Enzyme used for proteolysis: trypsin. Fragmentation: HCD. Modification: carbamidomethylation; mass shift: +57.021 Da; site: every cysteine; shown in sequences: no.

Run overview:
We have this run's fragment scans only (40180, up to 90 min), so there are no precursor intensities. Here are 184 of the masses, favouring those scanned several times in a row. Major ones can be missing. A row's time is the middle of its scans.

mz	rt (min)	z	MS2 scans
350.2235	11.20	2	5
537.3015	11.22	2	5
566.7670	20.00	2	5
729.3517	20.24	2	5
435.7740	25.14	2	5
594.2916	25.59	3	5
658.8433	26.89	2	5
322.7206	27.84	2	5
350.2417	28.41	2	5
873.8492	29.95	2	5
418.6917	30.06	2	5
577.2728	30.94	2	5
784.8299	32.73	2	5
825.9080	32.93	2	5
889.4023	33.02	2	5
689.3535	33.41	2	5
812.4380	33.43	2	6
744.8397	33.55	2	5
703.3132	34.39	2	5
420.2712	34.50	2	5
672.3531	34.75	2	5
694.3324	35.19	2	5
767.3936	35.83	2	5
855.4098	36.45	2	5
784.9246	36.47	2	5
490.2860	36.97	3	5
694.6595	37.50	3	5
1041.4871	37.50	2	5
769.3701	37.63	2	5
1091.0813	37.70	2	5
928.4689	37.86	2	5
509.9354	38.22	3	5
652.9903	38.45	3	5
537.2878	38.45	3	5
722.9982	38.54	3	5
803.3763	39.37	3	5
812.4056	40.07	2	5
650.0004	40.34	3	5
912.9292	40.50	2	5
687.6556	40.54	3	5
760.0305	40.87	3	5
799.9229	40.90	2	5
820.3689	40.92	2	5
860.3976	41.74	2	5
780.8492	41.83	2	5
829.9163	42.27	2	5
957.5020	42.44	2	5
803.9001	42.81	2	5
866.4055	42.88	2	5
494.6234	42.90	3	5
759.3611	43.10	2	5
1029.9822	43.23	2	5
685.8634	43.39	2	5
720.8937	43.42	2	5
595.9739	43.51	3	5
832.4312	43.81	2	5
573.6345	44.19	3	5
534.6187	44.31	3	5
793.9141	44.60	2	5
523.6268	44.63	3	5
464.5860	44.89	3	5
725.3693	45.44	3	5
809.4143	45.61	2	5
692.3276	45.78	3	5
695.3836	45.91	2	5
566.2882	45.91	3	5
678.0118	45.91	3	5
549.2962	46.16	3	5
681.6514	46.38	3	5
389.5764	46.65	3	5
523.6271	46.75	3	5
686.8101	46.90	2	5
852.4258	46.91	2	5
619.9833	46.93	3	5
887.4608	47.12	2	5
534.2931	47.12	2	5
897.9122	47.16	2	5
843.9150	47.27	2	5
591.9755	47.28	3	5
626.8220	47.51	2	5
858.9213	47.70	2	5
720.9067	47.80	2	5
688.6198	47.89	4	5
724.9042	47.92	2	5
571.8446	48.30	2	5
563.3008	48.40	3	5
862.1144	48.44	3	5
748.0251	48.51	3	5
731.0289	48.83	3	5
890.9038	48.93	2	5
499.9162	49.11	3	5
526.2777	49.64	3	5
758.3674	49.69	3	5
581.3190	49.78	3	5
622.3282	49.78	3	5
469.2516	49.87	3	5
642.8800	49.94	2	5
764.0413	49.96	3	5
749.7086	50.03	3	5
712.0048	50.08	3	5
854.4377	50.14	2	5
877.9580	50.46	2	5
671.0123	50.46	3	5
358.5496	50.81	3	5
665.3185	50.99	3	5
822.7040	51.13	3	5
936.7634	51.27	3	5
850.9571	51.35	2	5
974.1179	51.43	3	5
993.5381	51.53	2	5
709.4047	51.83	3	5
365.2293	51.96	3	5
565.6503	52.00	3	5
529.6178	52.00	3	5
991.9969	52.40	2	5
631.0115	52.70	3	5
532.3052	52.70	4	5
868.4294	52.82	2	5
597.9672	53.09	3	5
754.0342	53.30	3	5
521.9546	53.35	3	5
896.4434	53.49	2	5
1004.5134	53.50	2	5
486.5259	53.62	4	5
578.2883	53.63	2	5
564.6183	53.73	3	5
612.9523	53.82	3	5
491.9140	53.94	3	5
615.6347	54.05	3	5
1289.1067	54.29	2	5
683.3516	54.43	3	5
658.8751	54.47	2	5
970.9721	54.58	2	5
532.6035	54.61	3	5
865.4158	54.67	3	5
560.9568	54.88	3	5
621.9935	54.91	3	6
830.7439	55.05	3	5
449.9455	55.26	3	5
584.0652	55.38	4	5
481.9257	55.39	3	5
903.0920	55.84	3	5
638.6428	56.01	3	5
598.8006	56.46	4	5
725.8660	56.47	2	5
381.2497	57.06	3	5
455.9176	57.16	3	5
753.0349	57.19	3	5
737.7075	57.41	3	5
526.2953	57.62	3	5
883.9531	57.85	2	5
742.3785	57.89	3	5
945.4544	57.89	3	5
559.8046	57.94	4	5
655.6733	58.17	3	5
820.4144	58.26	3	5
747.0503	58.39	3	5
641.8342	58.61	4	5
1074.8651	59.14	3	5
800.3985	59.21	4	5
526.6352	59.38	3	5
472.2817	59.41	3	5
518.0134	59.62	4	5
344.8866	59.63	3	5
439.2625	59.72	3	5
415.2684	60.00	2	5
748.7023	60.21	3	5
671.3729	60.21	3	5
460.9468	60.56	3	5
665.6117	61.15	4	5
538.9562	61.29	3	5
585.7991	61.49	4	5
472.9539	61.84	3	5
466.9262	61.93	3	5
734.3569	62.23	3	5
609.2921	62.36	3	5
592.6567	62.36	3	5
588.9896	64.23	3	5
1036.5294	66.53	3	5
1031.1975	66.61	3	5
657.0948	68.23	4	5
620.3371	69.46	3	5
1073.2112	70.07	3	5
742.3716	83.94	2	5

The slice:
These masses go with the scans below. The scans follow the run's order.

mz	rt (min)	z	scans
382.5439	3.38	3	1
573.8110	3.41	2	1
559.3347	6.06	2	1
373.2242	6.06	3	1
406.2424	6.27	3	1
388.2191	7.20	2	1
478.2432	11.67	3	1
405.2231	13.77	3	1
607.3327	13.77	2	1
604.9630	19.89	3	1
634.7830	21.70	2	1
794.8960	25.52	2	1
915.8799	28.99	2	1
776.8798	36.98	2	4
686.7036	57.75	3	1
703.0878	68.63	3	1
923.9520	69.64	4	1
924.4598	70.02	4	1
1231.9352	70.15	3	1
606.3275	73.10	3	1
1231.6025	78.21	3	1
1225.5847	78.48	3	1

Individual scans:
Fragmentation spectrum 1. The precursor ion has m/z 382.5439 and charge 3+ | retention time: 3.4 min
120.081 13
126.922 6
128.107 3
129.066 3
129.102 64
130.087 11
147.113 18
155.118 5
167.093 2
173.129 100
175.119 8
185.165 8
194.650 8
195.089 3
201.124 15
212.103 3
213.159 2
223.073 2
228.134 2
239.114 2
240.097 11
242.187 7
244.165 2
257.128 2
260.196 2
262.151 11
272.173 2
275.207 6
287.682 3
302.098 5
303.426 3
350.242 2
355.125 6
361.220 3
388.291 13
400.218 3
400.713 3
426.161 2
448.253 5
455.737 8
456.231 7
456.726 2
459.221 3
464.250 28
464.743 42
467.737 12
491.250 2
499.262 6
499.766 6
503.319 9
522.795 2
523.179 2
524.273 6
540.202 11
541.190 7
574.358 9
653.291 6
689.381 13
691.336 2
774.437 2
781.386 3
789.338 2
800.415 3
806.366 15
Top hit: TVQQDADLKK
Posterior probability: 99%
Annotation:
- a2, 173.13
- y1-H2O, 129.10
- y8-NH3²⁺, 464.74
- y8-H2O²⁺, 464.25
- y1, 147.11
- b2, 201.12
- y3, 388.29
- y6, 689.38
- y1-NH3, 130.09
- y5, 574.36
- y4, 503.32
- y3²⁺, 194.65
- int LK, 242.19
- y2, 275.21
- int DAD, 302.10
- y7-NH3, 800.42
- y7-NH3²⁺, 400.71
- y7-H2O²⁺, 400.22
- y5²⁺, 287.68
- int VQ, 228.13
- y9²⁺, 522.80
- b9-H2O²⁺, 491.25

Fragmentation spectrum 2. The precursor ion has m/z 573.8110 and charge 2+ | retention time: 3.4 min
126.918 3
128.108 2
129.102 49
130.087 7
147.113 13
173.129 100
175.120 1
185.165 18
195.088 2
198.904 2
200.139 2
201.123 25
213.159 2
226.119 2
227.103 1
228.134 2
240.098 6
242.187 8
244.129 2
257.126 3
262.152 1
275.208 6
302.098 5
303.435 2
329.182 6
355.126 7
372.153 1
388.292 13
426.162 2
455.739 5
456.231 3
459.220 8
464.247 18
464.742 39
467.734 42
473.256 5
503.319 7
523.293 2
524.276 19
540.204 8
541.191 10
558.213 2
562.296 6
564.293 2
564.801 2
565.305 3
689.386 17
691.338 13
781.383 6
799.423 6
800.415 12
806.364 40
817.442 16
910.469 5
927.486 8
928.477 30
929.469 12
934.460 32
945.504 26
Top hit: TVQQDADLKK picked at isotope +1
Posterior probability: 99%
Annotation:
- a2, 173.13
- y1-H2O, 129.10
- y8-NH3²⁺, 464.74
- y8-NH3, 928.48
- y8, 945.50
- b2, 201.12
- y8-H2O²⁺, 464.25
- y6, 689.39
- y7, 817.44
- y3, 388.29
- y1, 147.11
- y7-NH3, 800.42
- y8-H2O, 927.49
- int LK, 242.19
- y1-NH3, 130.09
- y4, 503.32
- b3, 329.18
- y2, 275.21
- int DAD, 302.10
- y8²⁺, 473.26
- precursor-NH3²⁺ iso1, 565.31
- int QQ, 257.13
- precursor-NH3²⁺, 564.80
- int VQ, 228.13
- int VQ-CO, 200.14
- int QQD, 372.15

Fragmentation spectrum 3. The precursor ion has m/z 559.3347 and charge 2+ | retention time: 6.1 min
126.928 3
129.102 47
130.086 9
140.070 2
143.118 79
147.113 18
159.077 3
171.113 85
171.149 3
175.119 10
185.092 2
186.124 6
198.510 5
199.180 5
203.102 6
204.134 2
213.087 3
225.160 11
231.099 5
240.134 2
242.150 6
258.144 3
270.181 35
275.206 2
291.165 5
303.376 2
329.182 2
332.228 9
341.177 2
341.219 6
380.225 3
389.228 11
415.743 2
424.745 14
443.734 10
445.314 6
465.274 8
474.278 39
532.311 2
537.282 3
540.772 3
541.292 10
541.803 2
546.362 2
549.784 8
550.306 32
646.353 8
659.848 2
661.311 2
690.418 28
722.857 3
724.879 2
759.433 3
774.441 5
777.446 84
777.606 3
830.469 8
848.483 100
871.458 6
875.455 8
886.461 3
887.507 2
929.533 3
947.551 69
Top hit: AVVASGSTLGKK
Posterior probability: 99%
Annotation:
- y9, 848.48
- b2, 171.11
- y8, 777.45
- a2, 143.12
- y10, 947.55
- y1-H2O, 129.10
- y10²⁺, 474.28
- b3, 270.18
- y7, 690.42
- y1, 147.11
- y9²⁺, 424.75
- y8²⁺, 389.23
- y3, 332.23
- y1-NH3, 130.09
- y10-H2O²⁺, 465.27
- y9-H2O, 830.47
- b4, 341.22
- int GK, 186.12
- y4, 445.31
- y8-H2O²⁺, 380.23
- y10-H2O, 929.53
- int VAS, 258.14
- y8-H2O, 759.43
- int AS, 159.08
- y2, 275.21
- y5, 546.36
- y9-H2O²⁺, 415.74
- int VAS-H2O, 240.13

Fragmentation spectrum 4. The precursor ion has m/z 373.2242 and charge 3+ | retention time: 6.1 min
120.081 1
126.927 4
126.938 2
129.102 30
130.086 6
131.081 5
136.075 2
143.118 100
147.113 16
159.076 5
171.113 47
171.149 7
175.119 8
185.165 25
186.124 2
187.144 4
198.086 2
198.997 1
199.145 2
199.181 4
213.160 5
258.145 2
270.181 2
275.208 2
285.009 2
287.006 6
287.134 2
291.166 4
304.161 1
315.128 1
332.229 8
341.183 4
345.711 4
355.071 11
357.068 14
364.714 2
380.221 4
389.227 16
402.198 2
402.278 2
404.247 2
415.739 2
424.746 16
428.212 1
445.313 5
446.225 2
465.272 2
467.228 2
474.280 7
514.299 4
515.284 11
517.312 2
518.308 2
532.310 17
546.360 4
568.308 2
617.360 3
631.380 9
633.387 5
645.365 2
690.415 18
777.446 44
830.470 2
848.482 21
Same neutral mass as scan 3, in a different charge state and at about the same time. Shared peaks include that scan's y4, y5, y7, y8, y8²⁺, y9, y9²⁺ and y10²⁺.
Top hit: AVVASGSTLGKK
Posterior probability: 99%
Annotation:
- a2, 143.12
- b2, 171.11
- y8, 777.45
- y1-H2O, 129.10
- y9, 848.48
- y7, 690.42
- y8²⁺, 389.23
- y9²⁺, 424.75
- y1, 147.11
- y3, 332.23
- y10²⁺, 474.28
- int VV-CO, 171.15
- y1-NH3, 130.09
- y4, 445.31
- int AS-CO, 131.08
- int AS, 159.08
- y6, 633.39
- y5, 546.36
- y8-H2O²⁺, 380.22
- y7²⁺, 345.71
- int GK, 186.12
- y9-H2O²⁺, 415.74
- int VV, 199.15
- y9-H2O, 830.47
- y2, 275.21
- y10-H2O²⁺, 465.27
- b3, 270.18
- int VAS, 258.15

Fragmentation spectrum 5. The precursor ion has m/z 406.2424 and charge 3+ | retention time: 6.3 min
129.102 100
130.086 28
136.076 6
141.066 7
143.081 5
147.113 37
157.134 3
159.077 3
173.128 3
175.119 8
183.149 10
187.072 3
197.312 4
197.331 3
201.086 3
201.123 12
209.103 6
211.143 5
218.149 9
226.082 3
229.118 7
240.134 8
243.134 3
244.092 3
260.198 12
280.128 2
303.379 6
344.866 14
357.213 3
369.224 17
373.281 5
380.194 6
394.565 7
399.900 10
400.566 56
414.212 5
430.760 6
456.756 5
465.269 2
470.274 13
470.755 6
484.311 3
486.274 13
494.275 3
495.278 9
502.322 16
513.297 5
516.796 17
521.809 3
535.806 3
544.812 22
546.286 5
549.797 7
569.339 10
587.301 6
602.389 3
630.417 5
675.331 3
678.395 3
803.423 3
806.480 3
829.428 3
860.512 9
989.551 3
Top hit: KVETEKEILK
Posterior probability: 99%
Annotation:
- y1-H2O, 129.10
- precursor-NH3³⁺, 400.57
- y1, 147.11
- y1-NH3, 130.09
- y9²⁺, 544.81
- y4, 502.32
- y8-H2O²⁺, 486.27
- int VE-CO, 201.12
- y2, 260.20
- y7, 860.51
- y8²⁺, 495.28
- int VE, 229.12
- y7²⁺, 430.76
- b8-NH3²⁺, 470.76
- b5, 587.30
- b2-NH3, 211.14
- y3, 373.28
- b7-NH3²⁺, 414.21
- y5, 630.42
- y8, 989.55
- b3, 357.21
- y4-H2O, 484.31
- b9²⁺, 535.81
- int EI, 243.13

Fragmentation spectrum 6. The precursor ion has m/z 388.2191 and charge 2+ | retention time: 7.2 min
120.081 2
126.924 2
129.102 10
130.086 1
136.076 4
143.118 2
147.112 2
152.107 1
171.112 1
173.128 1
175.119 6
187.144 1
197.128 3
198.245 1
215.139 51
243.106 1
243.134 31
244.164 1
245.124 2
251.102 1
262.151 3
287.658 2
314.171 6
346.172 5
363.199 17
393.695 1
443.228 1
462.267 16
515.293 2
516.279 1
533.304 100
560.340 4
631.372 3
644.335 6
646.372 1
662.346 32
Top hit: LEAVTSR
Posterior probability: 99%
Annotation:
- y5, 533.30
- a2, 215.14
- y6, 662.35
- b2, 243.13
- y3, 363.20
- y4, 462.27
- b3, 314.17
- y1, 175.12
- y6-H2O, 644.34
- y3-NH3, 346.17
- y2, 262.15
- y5-H2O, 515.29
- int AV-CO, 143.12
- y2-NH3, 245.12
- y5-NH3, 516.28
- int AV, 171.11

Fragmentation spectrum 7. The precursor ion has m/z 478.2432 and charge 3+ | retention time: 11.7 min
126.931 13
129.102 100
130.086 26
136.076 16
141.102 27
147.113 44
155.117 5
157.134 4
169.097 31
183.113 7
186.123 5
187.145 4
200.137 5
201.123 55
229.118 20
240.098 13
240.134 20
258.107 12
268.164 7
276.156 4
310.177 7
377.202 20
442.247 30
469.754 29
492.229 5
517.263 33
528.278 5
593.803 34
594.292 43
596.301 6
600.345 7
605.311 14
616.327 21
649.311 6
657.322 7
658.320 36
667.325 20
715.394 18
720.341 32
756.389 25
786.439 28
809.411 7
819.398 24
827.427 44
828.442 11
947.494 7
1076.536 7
Top hit: VEQEKVDLDTEK
Posterior probability: 99%
Annotation:
- y1-H2O, 129.10
- a2, 201.12
- y1, 147.11
- y10-NH3²⁺, 594.29
- y11-H2O²⁺, 658.32
- y10-H2O²⁺, 593.80
- y6, 720.34
- y1-NH3, 130.09
- y7, 819.40
- y11²⁺, 667.33
- y3, 377.20
- b2, 229.12
- y5, 605.31
- int EQ-H2O, 240.10
- int EQ, 258.11
- y8, 947.49
- y9, 1076.54
- b5-H2O, 596.30
- y4, 492.23
- y2, 276.16

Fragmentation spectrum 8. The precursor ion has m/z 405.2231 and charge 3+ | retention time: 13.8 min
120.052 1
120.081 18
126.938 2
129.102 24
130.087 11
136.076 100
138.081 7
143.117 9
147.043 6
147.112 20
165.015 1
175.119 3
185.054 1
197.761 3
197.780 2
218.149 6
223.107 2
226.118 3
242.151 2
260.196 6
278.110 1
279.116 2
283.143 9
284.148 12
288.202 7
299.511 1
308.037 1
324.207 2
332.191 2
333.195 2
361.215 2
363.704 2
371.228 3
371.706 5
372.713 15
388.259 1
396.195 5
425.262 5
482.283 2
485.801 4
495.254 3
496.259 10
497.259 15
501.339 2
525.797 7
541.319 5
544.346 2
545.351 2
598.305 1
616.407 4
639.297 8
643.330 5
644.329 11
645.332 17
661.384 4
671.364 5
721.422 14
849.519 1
Top hit: YSNKGYIQIK
Posterior probability: 99%
Annotation:
- immonium Y, 136.08
- y1-H2O, 129.10
- y1, 147.11
- y6, 721.42
- y1-NH3, 130.09
- y9²⁺, 525.80
- y2, 260.20
- y7²⁺, 425.26
- y3-NH3, 371.23
- a2, 223.11
- y4, 501.34
- y6²⁺, 361.22
- int IQ, 242.15
- y8²⁺, 482.28
- y7, 849.52
- y3, 388.26

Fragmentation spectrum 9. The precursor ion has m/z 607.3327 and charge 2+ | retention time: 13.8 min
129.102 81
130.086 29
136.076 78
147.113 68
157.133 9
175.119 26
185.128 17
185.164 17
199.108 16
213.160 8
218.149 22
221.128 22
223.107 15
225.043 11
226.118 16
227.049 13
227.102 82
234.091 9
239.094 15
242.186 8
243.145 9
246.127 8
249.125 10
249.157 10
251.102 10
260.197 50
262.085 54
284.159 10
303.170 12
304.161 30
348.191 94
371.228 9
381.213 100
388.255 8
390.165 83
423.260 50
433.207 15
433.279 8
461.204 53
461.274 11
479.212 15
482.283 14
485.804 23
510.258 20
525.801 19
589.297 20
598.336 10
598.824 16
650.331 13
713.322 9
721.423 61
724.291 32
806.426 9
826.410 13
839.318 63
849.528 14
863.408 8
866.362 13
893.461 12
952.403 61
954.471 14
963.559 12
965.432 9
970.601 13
Same neutral mass as scan 8, in a different charge state and at about the same time. Shared peaks include that scan's y1, y2, y3, y6, y7, y8²⁺ and y9²⁺.
Top hit: YSNKGYIQIK
Posterior probability: 99%
Annotation:
- y1-H2O, 129.10
- immonium Y, 136.08
- y1, 147.11
- y6, 721.42
- y2, 260.20
- y1-NH3, 130.09
- y9²⁺, 525.80
- precursor-NH3²⁺, 598.82
- a2, 223.11
- y8²⁺, 482.28
- y7, 849.53
- b8, 954.47
- b7, 826.41
- y8, 963.56
- b2, 251.10
- y3-NH3, 371.23
- b6, 713.32
- y2-H2O, 242.19
- y3, 388.26

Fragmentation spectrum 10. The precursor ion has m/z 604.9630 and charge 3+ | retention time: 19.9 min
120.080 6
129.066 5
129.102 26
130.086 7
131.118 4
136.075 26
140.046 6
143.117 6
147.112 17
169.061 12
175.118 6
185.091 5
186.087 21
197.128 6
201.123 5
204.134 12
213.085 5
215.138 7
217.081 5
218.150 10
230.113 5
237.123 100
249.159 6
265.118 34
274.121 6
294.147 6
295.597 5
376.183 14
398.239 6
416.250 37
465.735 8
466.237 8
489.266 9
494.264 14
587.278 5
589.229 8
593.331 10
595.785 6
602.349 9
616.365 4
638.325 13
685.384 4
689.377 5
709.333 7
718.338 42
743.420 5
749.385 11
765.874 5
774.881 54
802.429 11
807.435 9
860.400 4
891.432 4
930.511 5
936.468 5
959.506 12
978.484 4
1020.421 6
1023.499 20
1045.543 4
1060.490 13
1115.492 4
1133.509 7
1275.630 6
Top hit: TYICTEDKGESIPTAK
Posterior probability: 99%
Annotation:
- a2, 237.12
- y14²⁺, 774.88
- y13²⁺, 718.34
- y4, 416.25
- b2, 265.12
- y1-H2O, 129.10
- immonium Y, 136.08
- y1, 147.11
- y12²⁺, 638.33
- y8, 802.43
- y2, 218.15
- y13-H2O²⁺, 709.33
- y1-NH3, 130.09
- int IC, 274.12
- y4-H2O, 398.24
- y12, 1275.63
- int ES, 217.08
- y2-NH3, 201.12
- y14-H2O²⁺, 765.87
- y10, 1045.54
- y6, 616.37

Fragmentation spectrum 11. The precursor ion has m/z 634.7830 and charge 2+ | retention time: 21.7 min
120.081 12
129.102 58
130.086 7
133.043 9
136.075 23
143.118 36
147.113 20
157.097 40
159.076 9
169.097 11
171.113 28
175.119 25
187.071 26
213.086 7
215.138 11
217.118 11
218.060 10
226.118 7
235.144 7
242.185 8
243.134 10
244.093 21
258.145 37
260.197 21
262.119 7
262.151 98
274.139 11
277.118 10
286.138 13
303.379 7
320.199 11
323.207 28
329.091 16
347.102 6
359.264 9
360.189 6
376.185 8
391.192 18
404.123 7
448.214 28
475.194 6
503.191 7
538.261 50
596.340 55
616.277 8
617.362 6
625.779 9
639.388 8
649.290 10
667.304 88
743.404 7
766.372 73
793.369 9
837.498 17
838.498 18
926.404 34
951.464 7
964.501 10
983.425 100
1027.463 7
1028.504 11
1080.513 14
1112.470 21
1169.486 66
Top hit: VGEGCVEFESR
Posterior probability: 99%
Annotation:
- y8, 983.43
- y2, 262.15
- y5, 667.30
- y6, 766.37
- y10, 1169.49
- a2, 129.10
- y4, 538.26
- b2, 157.10
- a3, 258.15
- y7, 926.40
- int GE, 187.07
- y1, 175.12
- y9, 1112.47
- int GEG, 244.09
- y3, 391.19
- int EGC-H2O, 329.09
- b3, 286.14
- immonium F, 120.08
- int EF, 277.12
- y5-H2O, 649.29
- int GC, 218.06
- precursor-H2O²⁺, 625.78
- int GE-CO, 159.08
- immonium C(cam), 133.04
- int VEF, 376.19
- int GEGC, 404.12
- b5, 503.19
- int EGC, 347.10
- a5, 475.19

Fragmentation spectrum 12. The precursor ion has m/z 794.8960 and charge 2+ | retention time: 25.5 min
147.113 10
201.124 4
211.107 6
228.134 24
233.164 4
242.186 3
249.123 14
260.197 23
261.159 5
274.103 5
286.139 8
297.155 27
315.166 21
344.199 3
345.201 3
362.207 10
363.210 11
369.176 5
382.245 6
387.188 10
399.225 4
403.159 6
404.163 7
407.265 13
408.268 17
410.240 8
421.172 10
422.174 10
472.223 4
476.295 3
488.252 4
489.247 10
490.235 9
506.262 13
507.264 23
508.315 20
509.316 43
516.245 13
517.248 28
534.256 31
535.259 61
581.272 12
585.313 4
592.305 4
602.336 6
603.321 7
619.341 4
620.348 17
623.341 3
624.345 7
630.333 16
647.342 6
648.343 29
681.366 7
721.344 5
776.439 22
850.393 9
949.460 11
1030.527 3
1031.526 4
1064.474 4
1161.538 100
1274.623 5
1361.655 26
Top hit: VQSLPDVEETQTSR
Posterior probability: 99%
Annotation:
- y10, 1161.54
- b3-H2O, 297.16
- y12, 1361.66
- b2, 228.13
- b3, 315.17
- y10²⁺, 581.27
- y8, 949.46
- y7, 850.39
- b4-H2O, 410.24
- b2-NH3, 211.11
- y11, 1274.62
- y6, 721.34
- y5, 592.31

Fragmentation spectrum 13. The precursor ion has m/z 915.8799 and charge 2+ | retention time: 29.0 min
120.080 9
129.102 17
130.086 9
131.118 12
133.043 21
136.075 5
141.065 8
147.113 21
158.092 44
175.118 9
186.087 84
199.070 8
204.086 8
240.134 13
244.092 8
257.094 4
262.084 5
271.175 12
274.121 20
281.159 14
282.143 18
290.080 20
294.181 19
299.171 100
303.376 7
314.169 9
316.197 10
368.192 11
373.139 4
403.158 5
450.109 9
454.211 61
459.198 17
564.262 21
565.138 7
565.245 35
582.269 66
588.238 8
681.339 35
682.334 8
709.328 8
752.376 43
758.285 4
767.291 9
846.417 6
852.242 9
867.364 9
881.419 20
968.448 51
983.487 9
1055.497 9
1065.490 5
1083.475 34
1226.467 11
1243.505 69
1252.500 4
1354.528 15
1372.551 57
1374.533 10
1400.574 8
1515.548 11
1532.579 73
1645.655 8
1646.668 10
Top hit: NALCECDSEAVQCFK
Posterior probability: 99%
Annotation:
- b3, 299.17
- b2, 186.09
- y12, 1532.58
- y10, 1243.51
- y4, 582.27
- y3, 454.21
- y11, 1372.55
- y8, 968.45
- a2, 158.09
- y6, 752.38
- y5, 681.34
- y4-NH3, 565.25
- y9, 1083.48
- y1, 147.11
- immonium C(cam), 133.04
- y4-H2O, 564.26
- int CE, 290.08
- int LC, 274.12
- y7, 881.42
- y2, 294.18
- b3-NH3, 282.14
- y1-H2O, 129.10
- b4, 459.20
- y11-H2O, 1354.53
- b3-H2O, 281.16
- a3, 271.18
- y12-NH3, 1515.55
- y13 iso1, 1646.67
- immonium F, 120.08
- int CEC, 450.11
- y1-NH3, 130.09
- y13, 1645.66
- b5, 588.24
- int CECD, 565.14
- int CE-CO, 262.08
- y12-NH3²⁺, 758.29

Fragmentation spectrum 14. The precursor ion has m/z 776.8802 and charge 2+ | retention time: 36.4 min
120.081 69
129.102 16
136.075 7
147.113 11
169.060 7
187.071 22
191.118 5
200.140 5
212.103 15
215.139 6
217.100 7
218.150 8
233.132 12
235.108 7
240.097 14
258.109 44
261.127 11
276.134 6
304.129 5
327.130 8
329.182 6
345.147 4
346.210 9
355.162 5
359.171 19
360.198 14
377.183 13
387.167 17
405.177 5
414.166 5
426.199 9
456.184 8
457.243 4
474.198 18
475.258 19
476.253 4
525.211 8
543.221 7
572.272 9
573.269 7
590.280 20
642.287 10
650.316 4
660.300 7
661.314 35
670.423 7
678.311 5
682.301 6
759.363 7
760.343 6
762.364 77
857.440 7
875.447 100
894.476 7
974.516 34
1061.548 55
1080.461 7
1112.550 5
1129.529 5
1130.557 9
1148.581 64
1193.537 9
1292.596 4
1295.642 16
Top hit: EGAFSSVLTADEQAK
Posterior probability: 99%
Annotation:
- y8, 875.45
- y7, 762.36
- immonium F, 120.08
- y11, 1148.58
- y10, 1061.55
- b3, 258.11
- y6, 661.31
- y9, 974.52
- b2, 187.07
- y5, 590.28
- b5-H2O, 474.20
- b4-H2O, 387.17
- y1-H2O, 129.10
- y12, 1295.64
- b3-H2O, 240.10
- a4, 377.18
- y1, 147.11
- y3, 346.21
- y5-H2O, 572.27
- y2, 218.15
- int FS, 235.11
- b7-H2O, 660.30
- b2-H2O, 169.06
- y8-H2O, 857.44
- int LT, 215.14
- int GAF, 276.13
- y3-NH3, 329.18
- b4, 405.18
- y2-H2O, 200.14
- b7, 678.31
- y4-H2O, 457.24
- a7, 650.32

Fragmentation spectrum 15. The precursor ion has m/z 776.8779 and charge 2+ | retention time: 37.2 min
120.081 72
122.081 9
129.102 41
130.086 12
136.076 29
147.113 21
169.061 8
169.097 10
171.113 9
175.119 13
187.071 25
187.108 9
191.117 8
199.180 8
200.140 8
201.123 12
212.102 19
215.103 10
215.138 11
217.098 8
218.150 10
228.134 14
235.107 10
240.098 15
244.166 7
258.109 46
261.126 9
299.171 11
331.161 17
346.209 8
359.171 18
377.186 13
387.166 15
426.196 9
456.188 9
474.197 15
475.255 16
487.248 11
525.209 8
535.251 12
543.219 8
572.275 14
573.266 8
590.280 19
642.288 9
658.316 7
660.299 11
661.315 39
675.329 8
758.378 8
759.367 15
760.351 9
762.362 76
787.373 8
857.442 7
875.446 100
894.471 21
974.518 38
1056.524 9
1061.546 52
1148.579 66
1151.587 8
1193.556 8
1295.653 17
The same precursor as scan 14. Recurring here: that scan's y5, y6, y7, y8, y9, y10, y11 and y12.
Top hit: EGAFSSVLTADEQAK
Posterior probability: 99%
Annotation:
- y8, 875.45
- y7, 762.36
- immonium F, 120.08
- y11, 1148.58
- y10, 1061.55
- b3, 258.11
- y1-H2O, 129.10
- y6, 661.32
- y9, 974.52
- b2, 187.07
- y1, 147.11
- y5, 590.28
- y12, 1295.65
- y4, 475.26
- b5-H2O, 474.20
- b4-H2O, 387.17
- b3-H2O, 240.10
- y2-NH3, 201.12
- y1-NH3, 130.09
- int LT, 215.14
- b7-H2O, 660.30
- y2, 218.15
- int SV-H2O, 169.10
- int FS, 235.11
- int SV, 187.11
- y3, 346.21
- y13-NH3²⁺, 675.33
- b2-H2O, 169.06
- y2-H2O, 200.14
- int FS-H2O, 217.10
- y8-H2O, 857.44

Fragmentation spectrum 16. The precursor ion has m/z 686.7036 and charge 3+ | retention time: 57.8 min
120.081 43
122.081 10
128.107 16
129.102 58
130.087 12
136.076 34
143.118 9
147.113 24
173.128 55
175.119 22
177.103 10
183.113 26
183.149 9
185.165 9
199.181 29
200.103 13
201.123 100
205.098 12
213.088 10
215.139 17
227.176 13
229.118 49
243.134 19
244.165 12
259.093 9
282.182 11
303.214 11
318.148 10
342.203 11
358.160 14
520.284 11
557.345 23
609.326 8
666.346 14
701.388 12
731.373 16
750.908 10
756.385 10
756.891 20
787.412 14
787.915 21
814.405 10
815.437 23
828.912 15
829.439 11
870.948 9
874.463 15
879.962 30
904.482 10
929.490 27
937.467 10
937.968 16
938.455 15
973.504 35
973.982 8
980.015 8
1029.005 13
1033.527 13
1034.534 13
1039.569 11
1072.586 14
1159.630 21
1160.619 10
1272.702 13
Top hit: no confident match

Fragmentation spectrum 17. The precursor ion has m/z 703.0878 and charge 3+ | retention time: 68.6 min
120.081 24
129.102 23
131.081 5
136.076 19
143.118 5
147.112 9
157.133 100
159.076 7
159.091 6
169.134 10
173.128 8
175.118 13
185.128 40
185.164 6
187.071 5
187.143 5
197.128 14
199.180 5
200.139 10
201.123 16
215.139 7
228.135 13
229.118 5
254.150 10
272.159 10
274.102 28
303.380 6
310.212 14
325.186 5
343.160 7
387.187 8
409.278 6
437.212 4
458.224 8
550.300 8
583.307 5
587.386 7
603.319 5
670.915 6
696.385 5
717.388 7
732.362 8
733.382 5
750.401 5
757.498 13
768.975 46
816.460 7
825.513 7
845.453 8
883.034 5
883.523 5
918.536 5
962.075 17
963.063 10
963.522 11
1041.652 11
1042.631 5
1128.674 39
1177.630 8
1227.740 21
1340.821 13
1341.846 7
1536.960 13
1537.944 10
Top hit: AISADLPVLVSGNIGLGAALKK
Posterior probability: 99%
Annotation:
- a2, 157.13
- y16²⁺, 768.98
- b2, 185.13
- y12, 1128.67
- int SAD, 274.10
- y1-H2O, 129.10
- y13, 1227.74
- y20²⁺, 962.08
- int IS, 201.12
- int LPV, 310.21
- int PV, 197.13
- y16, 1536.96
- int NI, 228.14
- y14, 1340.82
- y8, 757.50
- y11, 1041.65
- int NI-CO, 200.14
- int PV-CO, 169.13
- b3-H2O, 254.15
- b3, 272.16
- y1, 147.11
- int IS-CO, 173.13
- b5, 458.22
- int ISAD, 387.19
- int SA, 159.08
- y6, 587.39
- y17²⁺, 825.51
- y14²⁺, 670.92
- int PVLV, 409.28
- y18²⁺, 883.03
- b4-H2O, 325.19
- int AD, 187.07
- int SA-CO, 131.08
- int DL, 229.12

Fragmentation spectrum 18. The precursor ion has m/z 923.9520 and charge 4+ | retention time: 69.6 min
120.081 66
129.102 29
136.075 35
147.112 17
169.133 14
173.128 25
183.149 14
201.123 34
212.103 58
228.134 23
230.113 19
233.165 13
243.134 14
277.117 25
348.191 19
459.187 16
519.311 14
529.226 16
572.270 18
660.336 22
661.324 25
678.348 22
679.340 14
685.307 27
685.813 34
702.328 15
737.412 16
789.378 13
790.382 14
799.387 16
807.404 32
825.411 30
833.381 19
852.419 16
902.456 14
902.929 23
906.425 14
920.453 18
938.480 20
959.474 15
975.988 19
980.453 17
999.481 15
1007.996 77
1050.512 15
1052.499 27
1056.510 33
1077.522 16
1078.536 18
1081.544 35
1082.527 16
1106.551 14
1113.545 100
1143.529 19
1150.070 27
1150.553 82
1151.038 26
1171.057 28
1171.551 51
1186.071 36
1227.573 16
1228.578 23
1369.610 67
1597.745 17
Top hit: QTYTLAFIEGNLDPNPITFKEQDGM(+15.99)DFAATTVK picked at isotope +1
Posterior probability: 95%
Alternative assignments: QTYTLAFIEGN(+0.98)LDPNPITFKEQDGM(+15.99)DFAATTVK 5%
Annotation under the best match:
- y20²⁺, 1113.55
- y18²⁺, 1008.00
- immonium F, 120.08
- b2-H2O, 212.10
- y11, 1171.55
- y20-CH4SO²⁺, 1081.54
- immonium Y, 136.08
- int TV, 201.12
- y10, 1056.51
- b7-H2O, 807.40
- b7, 825.41
- y1-H2O, 129.10
- y21²⁺, 1171.06
- b6-NH3, 661.32
- int TV-CO, 173.13
- int NL, 228.13
- y16²⁺, 902.93
- b6, 678.35
- b6-H2O, 660.34
- b8, 938.48
- b2, 230.11
- y1, 147.11
- y7, 737.41
- y22²⁺, 1227.57
- y9, 999.48
- y17²⁺, 959.47
- b9-NH3, 1050.51
- y5, 519.31
- b10-H2O, 1106.55
- int IE, 243.13

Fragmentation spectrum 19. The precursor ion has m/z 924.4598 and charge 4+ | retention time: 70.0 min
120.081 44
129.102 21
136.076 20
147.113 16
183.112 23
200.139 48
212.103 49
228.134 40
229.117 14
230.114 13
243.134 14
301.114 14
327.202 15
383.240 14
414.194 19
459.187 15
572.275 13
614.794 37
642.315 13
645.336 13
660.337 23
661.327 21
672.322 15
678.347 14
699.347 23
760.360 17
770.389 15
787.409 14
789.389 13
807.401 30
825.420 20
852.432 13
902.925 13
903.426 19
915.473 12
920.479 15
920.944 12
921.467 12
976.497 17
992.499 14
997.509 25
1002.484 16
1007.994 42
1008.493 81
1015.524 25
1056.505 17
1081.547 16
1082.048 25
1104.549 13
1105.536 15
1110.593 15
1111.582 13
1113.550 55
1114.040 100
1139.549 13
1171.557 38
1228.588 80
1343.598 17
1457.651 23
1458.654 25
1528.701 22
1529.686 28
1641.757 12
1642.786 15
Top hit: QTYTLAFIEGNLDPNPITFKEQDGM(+15.99)DFAATTVK picked at isotope +3
Posterior probability: 50%
Alternative assignments: QTYTLAFIEGNLDPN(+0.98)PITFKEQDGM(+15.99)DFAATTVK picked at isotope +2 35%
Annotation under the best match:
- y18²⁺ iso1, 1008.49
- y20²⁺, 1113.55
- b2-H2O, 212.10
- immonium F, 120.08
- y18²⁺, 1007.99
- b7-H2O, 807.40
- y20-CH4SO²⁺ iso1, 1082.05
- b6-H2O, 660.34
- b6-NH3, 661.33
- y1-H2O, 129.10
- b7, 825.42
- immonium Y, 136.08
- y16²⁺ iso1, 903.43
- y10, 1056.51
- y1, 147.11
- y20-CH4SO²⁺, 1081.55
- int EGN, 301.11
- b6, 678.35
- y16²⁺, 902.93
- b2, 230.11
- b8-NH3, 921.47

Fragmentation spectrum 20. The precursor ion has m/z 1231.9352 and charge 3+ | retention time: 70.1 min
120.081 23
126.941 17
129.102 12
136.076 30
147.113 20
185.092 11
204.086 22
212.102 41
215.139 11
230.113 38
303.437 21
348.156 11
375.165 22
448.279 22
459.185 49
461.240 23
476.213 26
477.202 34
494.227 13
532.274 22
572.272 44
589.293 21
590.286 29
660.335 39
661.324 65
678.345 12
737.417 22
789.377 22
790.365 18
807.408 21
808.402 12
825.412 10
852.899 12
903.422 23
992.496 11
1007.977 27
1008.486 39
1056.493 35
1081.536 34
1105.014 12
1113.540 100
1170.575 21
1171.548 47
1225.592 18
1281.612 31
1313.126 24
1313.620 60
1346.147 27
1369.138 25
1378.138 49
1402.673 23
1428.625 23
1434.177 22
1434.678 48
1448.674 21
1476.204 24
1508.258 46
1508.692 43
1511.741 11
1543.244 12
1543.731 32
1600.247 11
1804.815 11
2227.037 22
Top hit: QTYTLAFIEGN(+0.98)LDPNPITFKEQDGM(+15.99)DFAATTVK picked at isotope +1
Posterior probability: 65%
Alternative assignments: QTYTLAFIEGNLDPN(+0.98)PITFKEQDGM(+15.99)DFAATTVK picked at isotope +1 20%
Annotation under the best match:
- y20²⁺, 1113.54
- b6-NH3, 661.32
- y24²⁺, 1313.62
- y25²⁺, 1378.14
- y26²⁺, 1434.68
- b2-H2O, 212.10
- y18²⁺ iso1, 1008.49
- b6-H2O, 660.34
- b2, 230.11
- y10, 1056.49
- y20-CH4SO²⁺, 1081.54
- b4-NH3, 477.20
- y28²⁺, 1543.73
- y24-CH4SO²⁺, 1281.61
- immonium Y, 136.08
- b5-NH3, 590.29
- y18²⁺, 1007.98
- y25-CH4SO²⁺, 1346.15
- b4-H2O, 476.21
- y25-H2O²⁺, 1369.14
- y26-CH4SO²⁺, 1402.67
- y13, 1428.63
- int AFIE, 461.24
- immonium F, 120.08
- y4, 448.28
- y7, 737.42
- b3-H2O, 375.17
- b5-H2O, 589.29
- b7-H2O, 807.41
- y1, 147.11
- precursor-H2O³⁺, 1225.59
- b4, 494.23
- y20-NH3²⁺, 1105.01
- b6, 678.35
- y1-H2O, 129.10
- y10-CH4SO, 992.50
- y28-CH4SO²⁺, 1511.74
- int TL, 215.14
- y16, 1804.82
- b7, 825.41

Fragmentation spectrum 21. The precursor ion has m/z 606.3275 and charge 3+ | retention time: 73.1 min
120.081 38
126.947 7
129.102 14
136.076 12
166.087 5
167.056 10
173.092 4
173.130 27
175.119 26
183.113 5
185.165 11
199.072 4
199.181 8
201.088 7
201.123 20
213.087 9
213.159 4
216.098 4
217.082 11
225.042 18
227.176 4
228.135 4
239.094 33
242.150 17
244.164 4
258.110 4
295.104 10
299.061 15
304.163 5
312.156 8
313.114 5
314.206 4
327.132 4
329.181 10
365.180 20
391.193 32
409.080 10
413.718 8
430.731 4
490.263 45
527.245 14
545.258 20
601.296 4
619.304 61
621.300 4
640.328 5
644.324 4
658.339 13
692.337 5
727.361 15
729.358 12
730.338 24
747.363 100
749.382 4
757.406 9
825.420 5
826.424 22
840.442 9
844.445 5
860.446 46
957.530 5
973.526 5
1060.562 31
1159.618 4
Top hit: LSESQLVSLLQEVSER
Posterior probability: 99%
Annotation:
- y6, 747.36
- y5, 619.30
- y7, 860.45
- y4, 490.26
- y3, 391.19
- y9, 1060.56
- a2, 173.13
- y1, 175.12
- y6-NH3, 730.34
- b8-H2O, 826.42
- y6-H2O²⁺, 365.18
- b2, 201.12
- b5, 545.26
- int QL, 242.15
- b5-H2O, 527.25
- b6, 658.34
- y6-H2O, 729.36
- int SE, 217.08
- int LV-CO, 185.17
- int SQL, 329.18
- b7, 757.41
- b3-H2O, 312.16
- int LL-CO, 199.18
- b6-H2O, 640.33
- y2, 304.16
- b9, 957.53
- y8, 973.53
- b2-H2O, 183.11
- b8, 844.45
- int SQ, 216.10
- int SE-H2O, 199.07
- int LV, 213.16
- y7²⁺, 430.73
- y10, 1159.62
- int SLL, 314.21
- y5-H2O, 601.30
- int QE, 258.11
- int LL, 227.18

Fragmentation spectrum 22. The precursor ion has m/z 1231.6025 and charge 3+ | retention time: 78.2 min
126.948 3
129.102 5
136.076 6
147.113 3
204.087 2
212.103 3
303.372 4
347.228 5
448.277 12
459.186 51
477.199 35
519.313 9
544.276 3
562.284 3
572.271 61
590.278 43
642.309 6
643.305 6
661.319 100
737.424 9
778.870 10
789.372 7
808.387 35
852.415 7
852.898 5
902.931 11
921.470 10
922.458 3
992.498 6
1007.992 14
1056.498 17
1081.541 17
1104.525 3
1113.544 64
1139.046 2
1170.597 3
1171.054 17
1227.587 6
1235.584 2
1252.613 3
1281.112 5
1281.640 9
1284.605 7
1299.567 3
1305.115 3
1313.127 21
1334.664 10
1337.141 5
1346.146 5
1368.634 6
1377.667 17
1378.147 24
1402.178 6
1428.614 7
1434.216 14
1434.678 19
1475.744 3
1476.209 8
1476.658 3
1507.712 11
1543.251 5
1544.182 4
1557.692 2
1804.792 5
Top hit: QTYTLAFIEGNLDPNPITFKEQDGM(+15.99)DFAATTVK picked at isotope +1
Posterior probability: 50%
Alternative assignments: Q(+0.98)TYTLAFIEGNLDPNPITFKEQDGM(+15.99)DFAATTVK 45%
Annotation under the best match:
- b6-NH3, 661.32
- y20²⁺, 1113.54
- b5-NH3, 590.28
- b4-NH3, 477.20
- b7-NH3, 808.39
- y24²⁺, 1313.13
- y25²⁺, 1377.67
- y10, 1056.50
- y20-CH4SO²⁺, 1081.54
- y21²⁺, 1171.05
- y18²⁺, 1007.99
- y26²⁺, 1434.22
- y4, 448.28
- y16²⁺, 902.93
- y27²⁺, 1507.71
- y14²⁺, 778.87
- b12-NH3, 1334.66
- b8-NH3, 921.47
- y7, 737.42
- y5, 519.31
- y15²⁺, 852.42
- y23²⁺, 1284.61
- y13, 1428.61
- y25-H2O²⁺, 1368.63
- y10-CH4SO, 992.50
- immonium Y, 136.08
- y22²⁺, 1227.59
- y28²⁺, 1543.25
- y3, 347.23
- y1-H2O, 129.10
- b2-H2O, 212.10
- b22-NH3²⁺, 1252.61
- y20-H2O²⁺, 1104.53
- y12, 1299.57
- y1, 147.11
- y12-CH4SO, 1235.58

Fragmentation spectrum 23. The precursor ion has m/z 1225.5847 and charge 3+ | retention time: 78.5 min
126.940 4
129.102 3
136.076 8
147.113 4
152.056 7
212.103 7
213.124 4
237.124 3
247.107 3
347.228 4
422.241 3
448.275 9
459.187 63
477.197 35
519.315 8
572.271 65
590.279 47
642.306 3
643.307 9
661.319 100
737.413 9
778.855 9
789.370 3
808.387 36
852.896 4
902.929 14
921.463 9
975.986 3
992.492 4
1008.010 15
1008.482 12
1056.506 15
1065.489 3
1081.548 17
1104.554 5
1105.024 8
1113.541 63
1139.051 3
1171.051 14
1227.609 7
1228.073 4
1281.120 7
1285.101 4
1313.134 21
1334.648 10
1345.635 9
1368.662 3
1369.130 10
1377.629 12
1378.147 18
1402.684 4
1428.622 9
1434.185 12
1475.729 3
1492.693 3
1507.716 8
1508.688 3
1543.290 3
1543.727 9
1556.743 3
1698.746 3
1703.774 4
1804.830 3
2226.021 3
Top hit: (-17.03)-QTYTLAFIEGNLDPNPITFKEQDGM(+15.99)DFAATTVK
Posterior probability: 90%
Annotation:
- b6, 661.32
- b5-H2O, 572.27
- y20²⁺, 1113.54
- b4-H2O, 459.19
- b5, 590.28
- b7, 808.39
- b4, 477.20
- y24²⁺, 1313.13
- y18²⁺, 1008.01
- y10, 1056.51
- y21²⁺, 1171.05
- y16²⁺, 902.93
- y25²⁺, 1377.63
- y26²⁺, 1434.19
- b12, 1334.65
- y25-NH3²⁺, 1369.13
- y13, 1428.62
- y7, 737.41
- y4, 448.28
- b6-H2O, 643.31
- b8, 921.46
- y14²⁺, 778.86
- y27²⁺, 1507.72
- y20-NH3²⁺, 1105.02
- y5, 519.32
- immonium Y, 136.08
- int PN, 212.10
- y24-CH4SO²⁺, 1281.12
- y22²⁺, 1227.61
- y20-H2O²⁺, 1104.55
- y3, 347.23
- y15, 1703.77
- y1, 147.11
- y14, 1556.74
- int PNPI, 422.24
- y21-CH4SO²⁺, 1139.05
- y16, 1804.83
- y18-CH4SO²⁺, 975.99
- y27-CH4SO²⁺, 1475.73
- y25-H2O²⁺, 1368.66
- y1-H2O, 129.10

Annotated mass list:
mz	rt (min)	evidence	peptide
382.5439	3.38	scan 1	TVQQDADLKK
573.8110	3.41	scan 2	TVQQDADLKK picked at isotope +1
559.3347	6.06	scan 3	AVVASGSTLGKK
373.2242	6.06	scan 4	AVVASGSTLGKK
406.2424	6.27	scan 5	KVETEKEILK
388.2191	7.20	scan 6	LEAVTSR
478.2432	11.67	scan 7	VEQEKVDLDTEK
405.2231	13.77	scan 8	YSNKGYIQIK
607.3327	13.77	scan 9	YSNKGYIQIK
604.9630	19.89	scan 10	TYICTEDKGESIPTAK
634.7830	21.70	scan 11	VGEGCVEFESR
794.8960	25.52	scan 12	VQSLPDVEETQTSR
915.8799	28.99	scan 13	NALCECDSEAVQCFK
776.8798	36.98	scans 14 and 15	EGAFSSVLTADEQAK
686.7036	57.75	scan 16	not assigned
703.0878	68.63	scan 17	AISADLPVLVSGNIGLGAALKK
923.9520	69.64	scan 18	QTYTLAFIEGNLDPNPITFKEQDGM(+15.99)DFAATTVK picked at isotope +1
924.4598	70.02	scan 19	QTYTLAFIEGNLDPNPITFKEQDGM(+15.99)DFAATTVK picked at isotope +3 (uncertain)
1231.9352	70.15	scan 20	QTYTLAFIEGN(+0.98)LDPNPITFKEQDGM(+15.99)DFAATTVK picked at isotope +1 (uncertain)
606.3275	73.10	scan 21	LSESQLVSLLQEVSER
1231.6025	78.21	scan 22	QTYTLAFIEGNLDPNPITFKEQDGM(+15.99)DFAATTVK picked at isotope +1 (uncertain)
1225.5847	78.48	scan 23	(-17.03)-QTYTLAFIEGNLDPNPITFKEQDGM(+15.99)DFAATTVK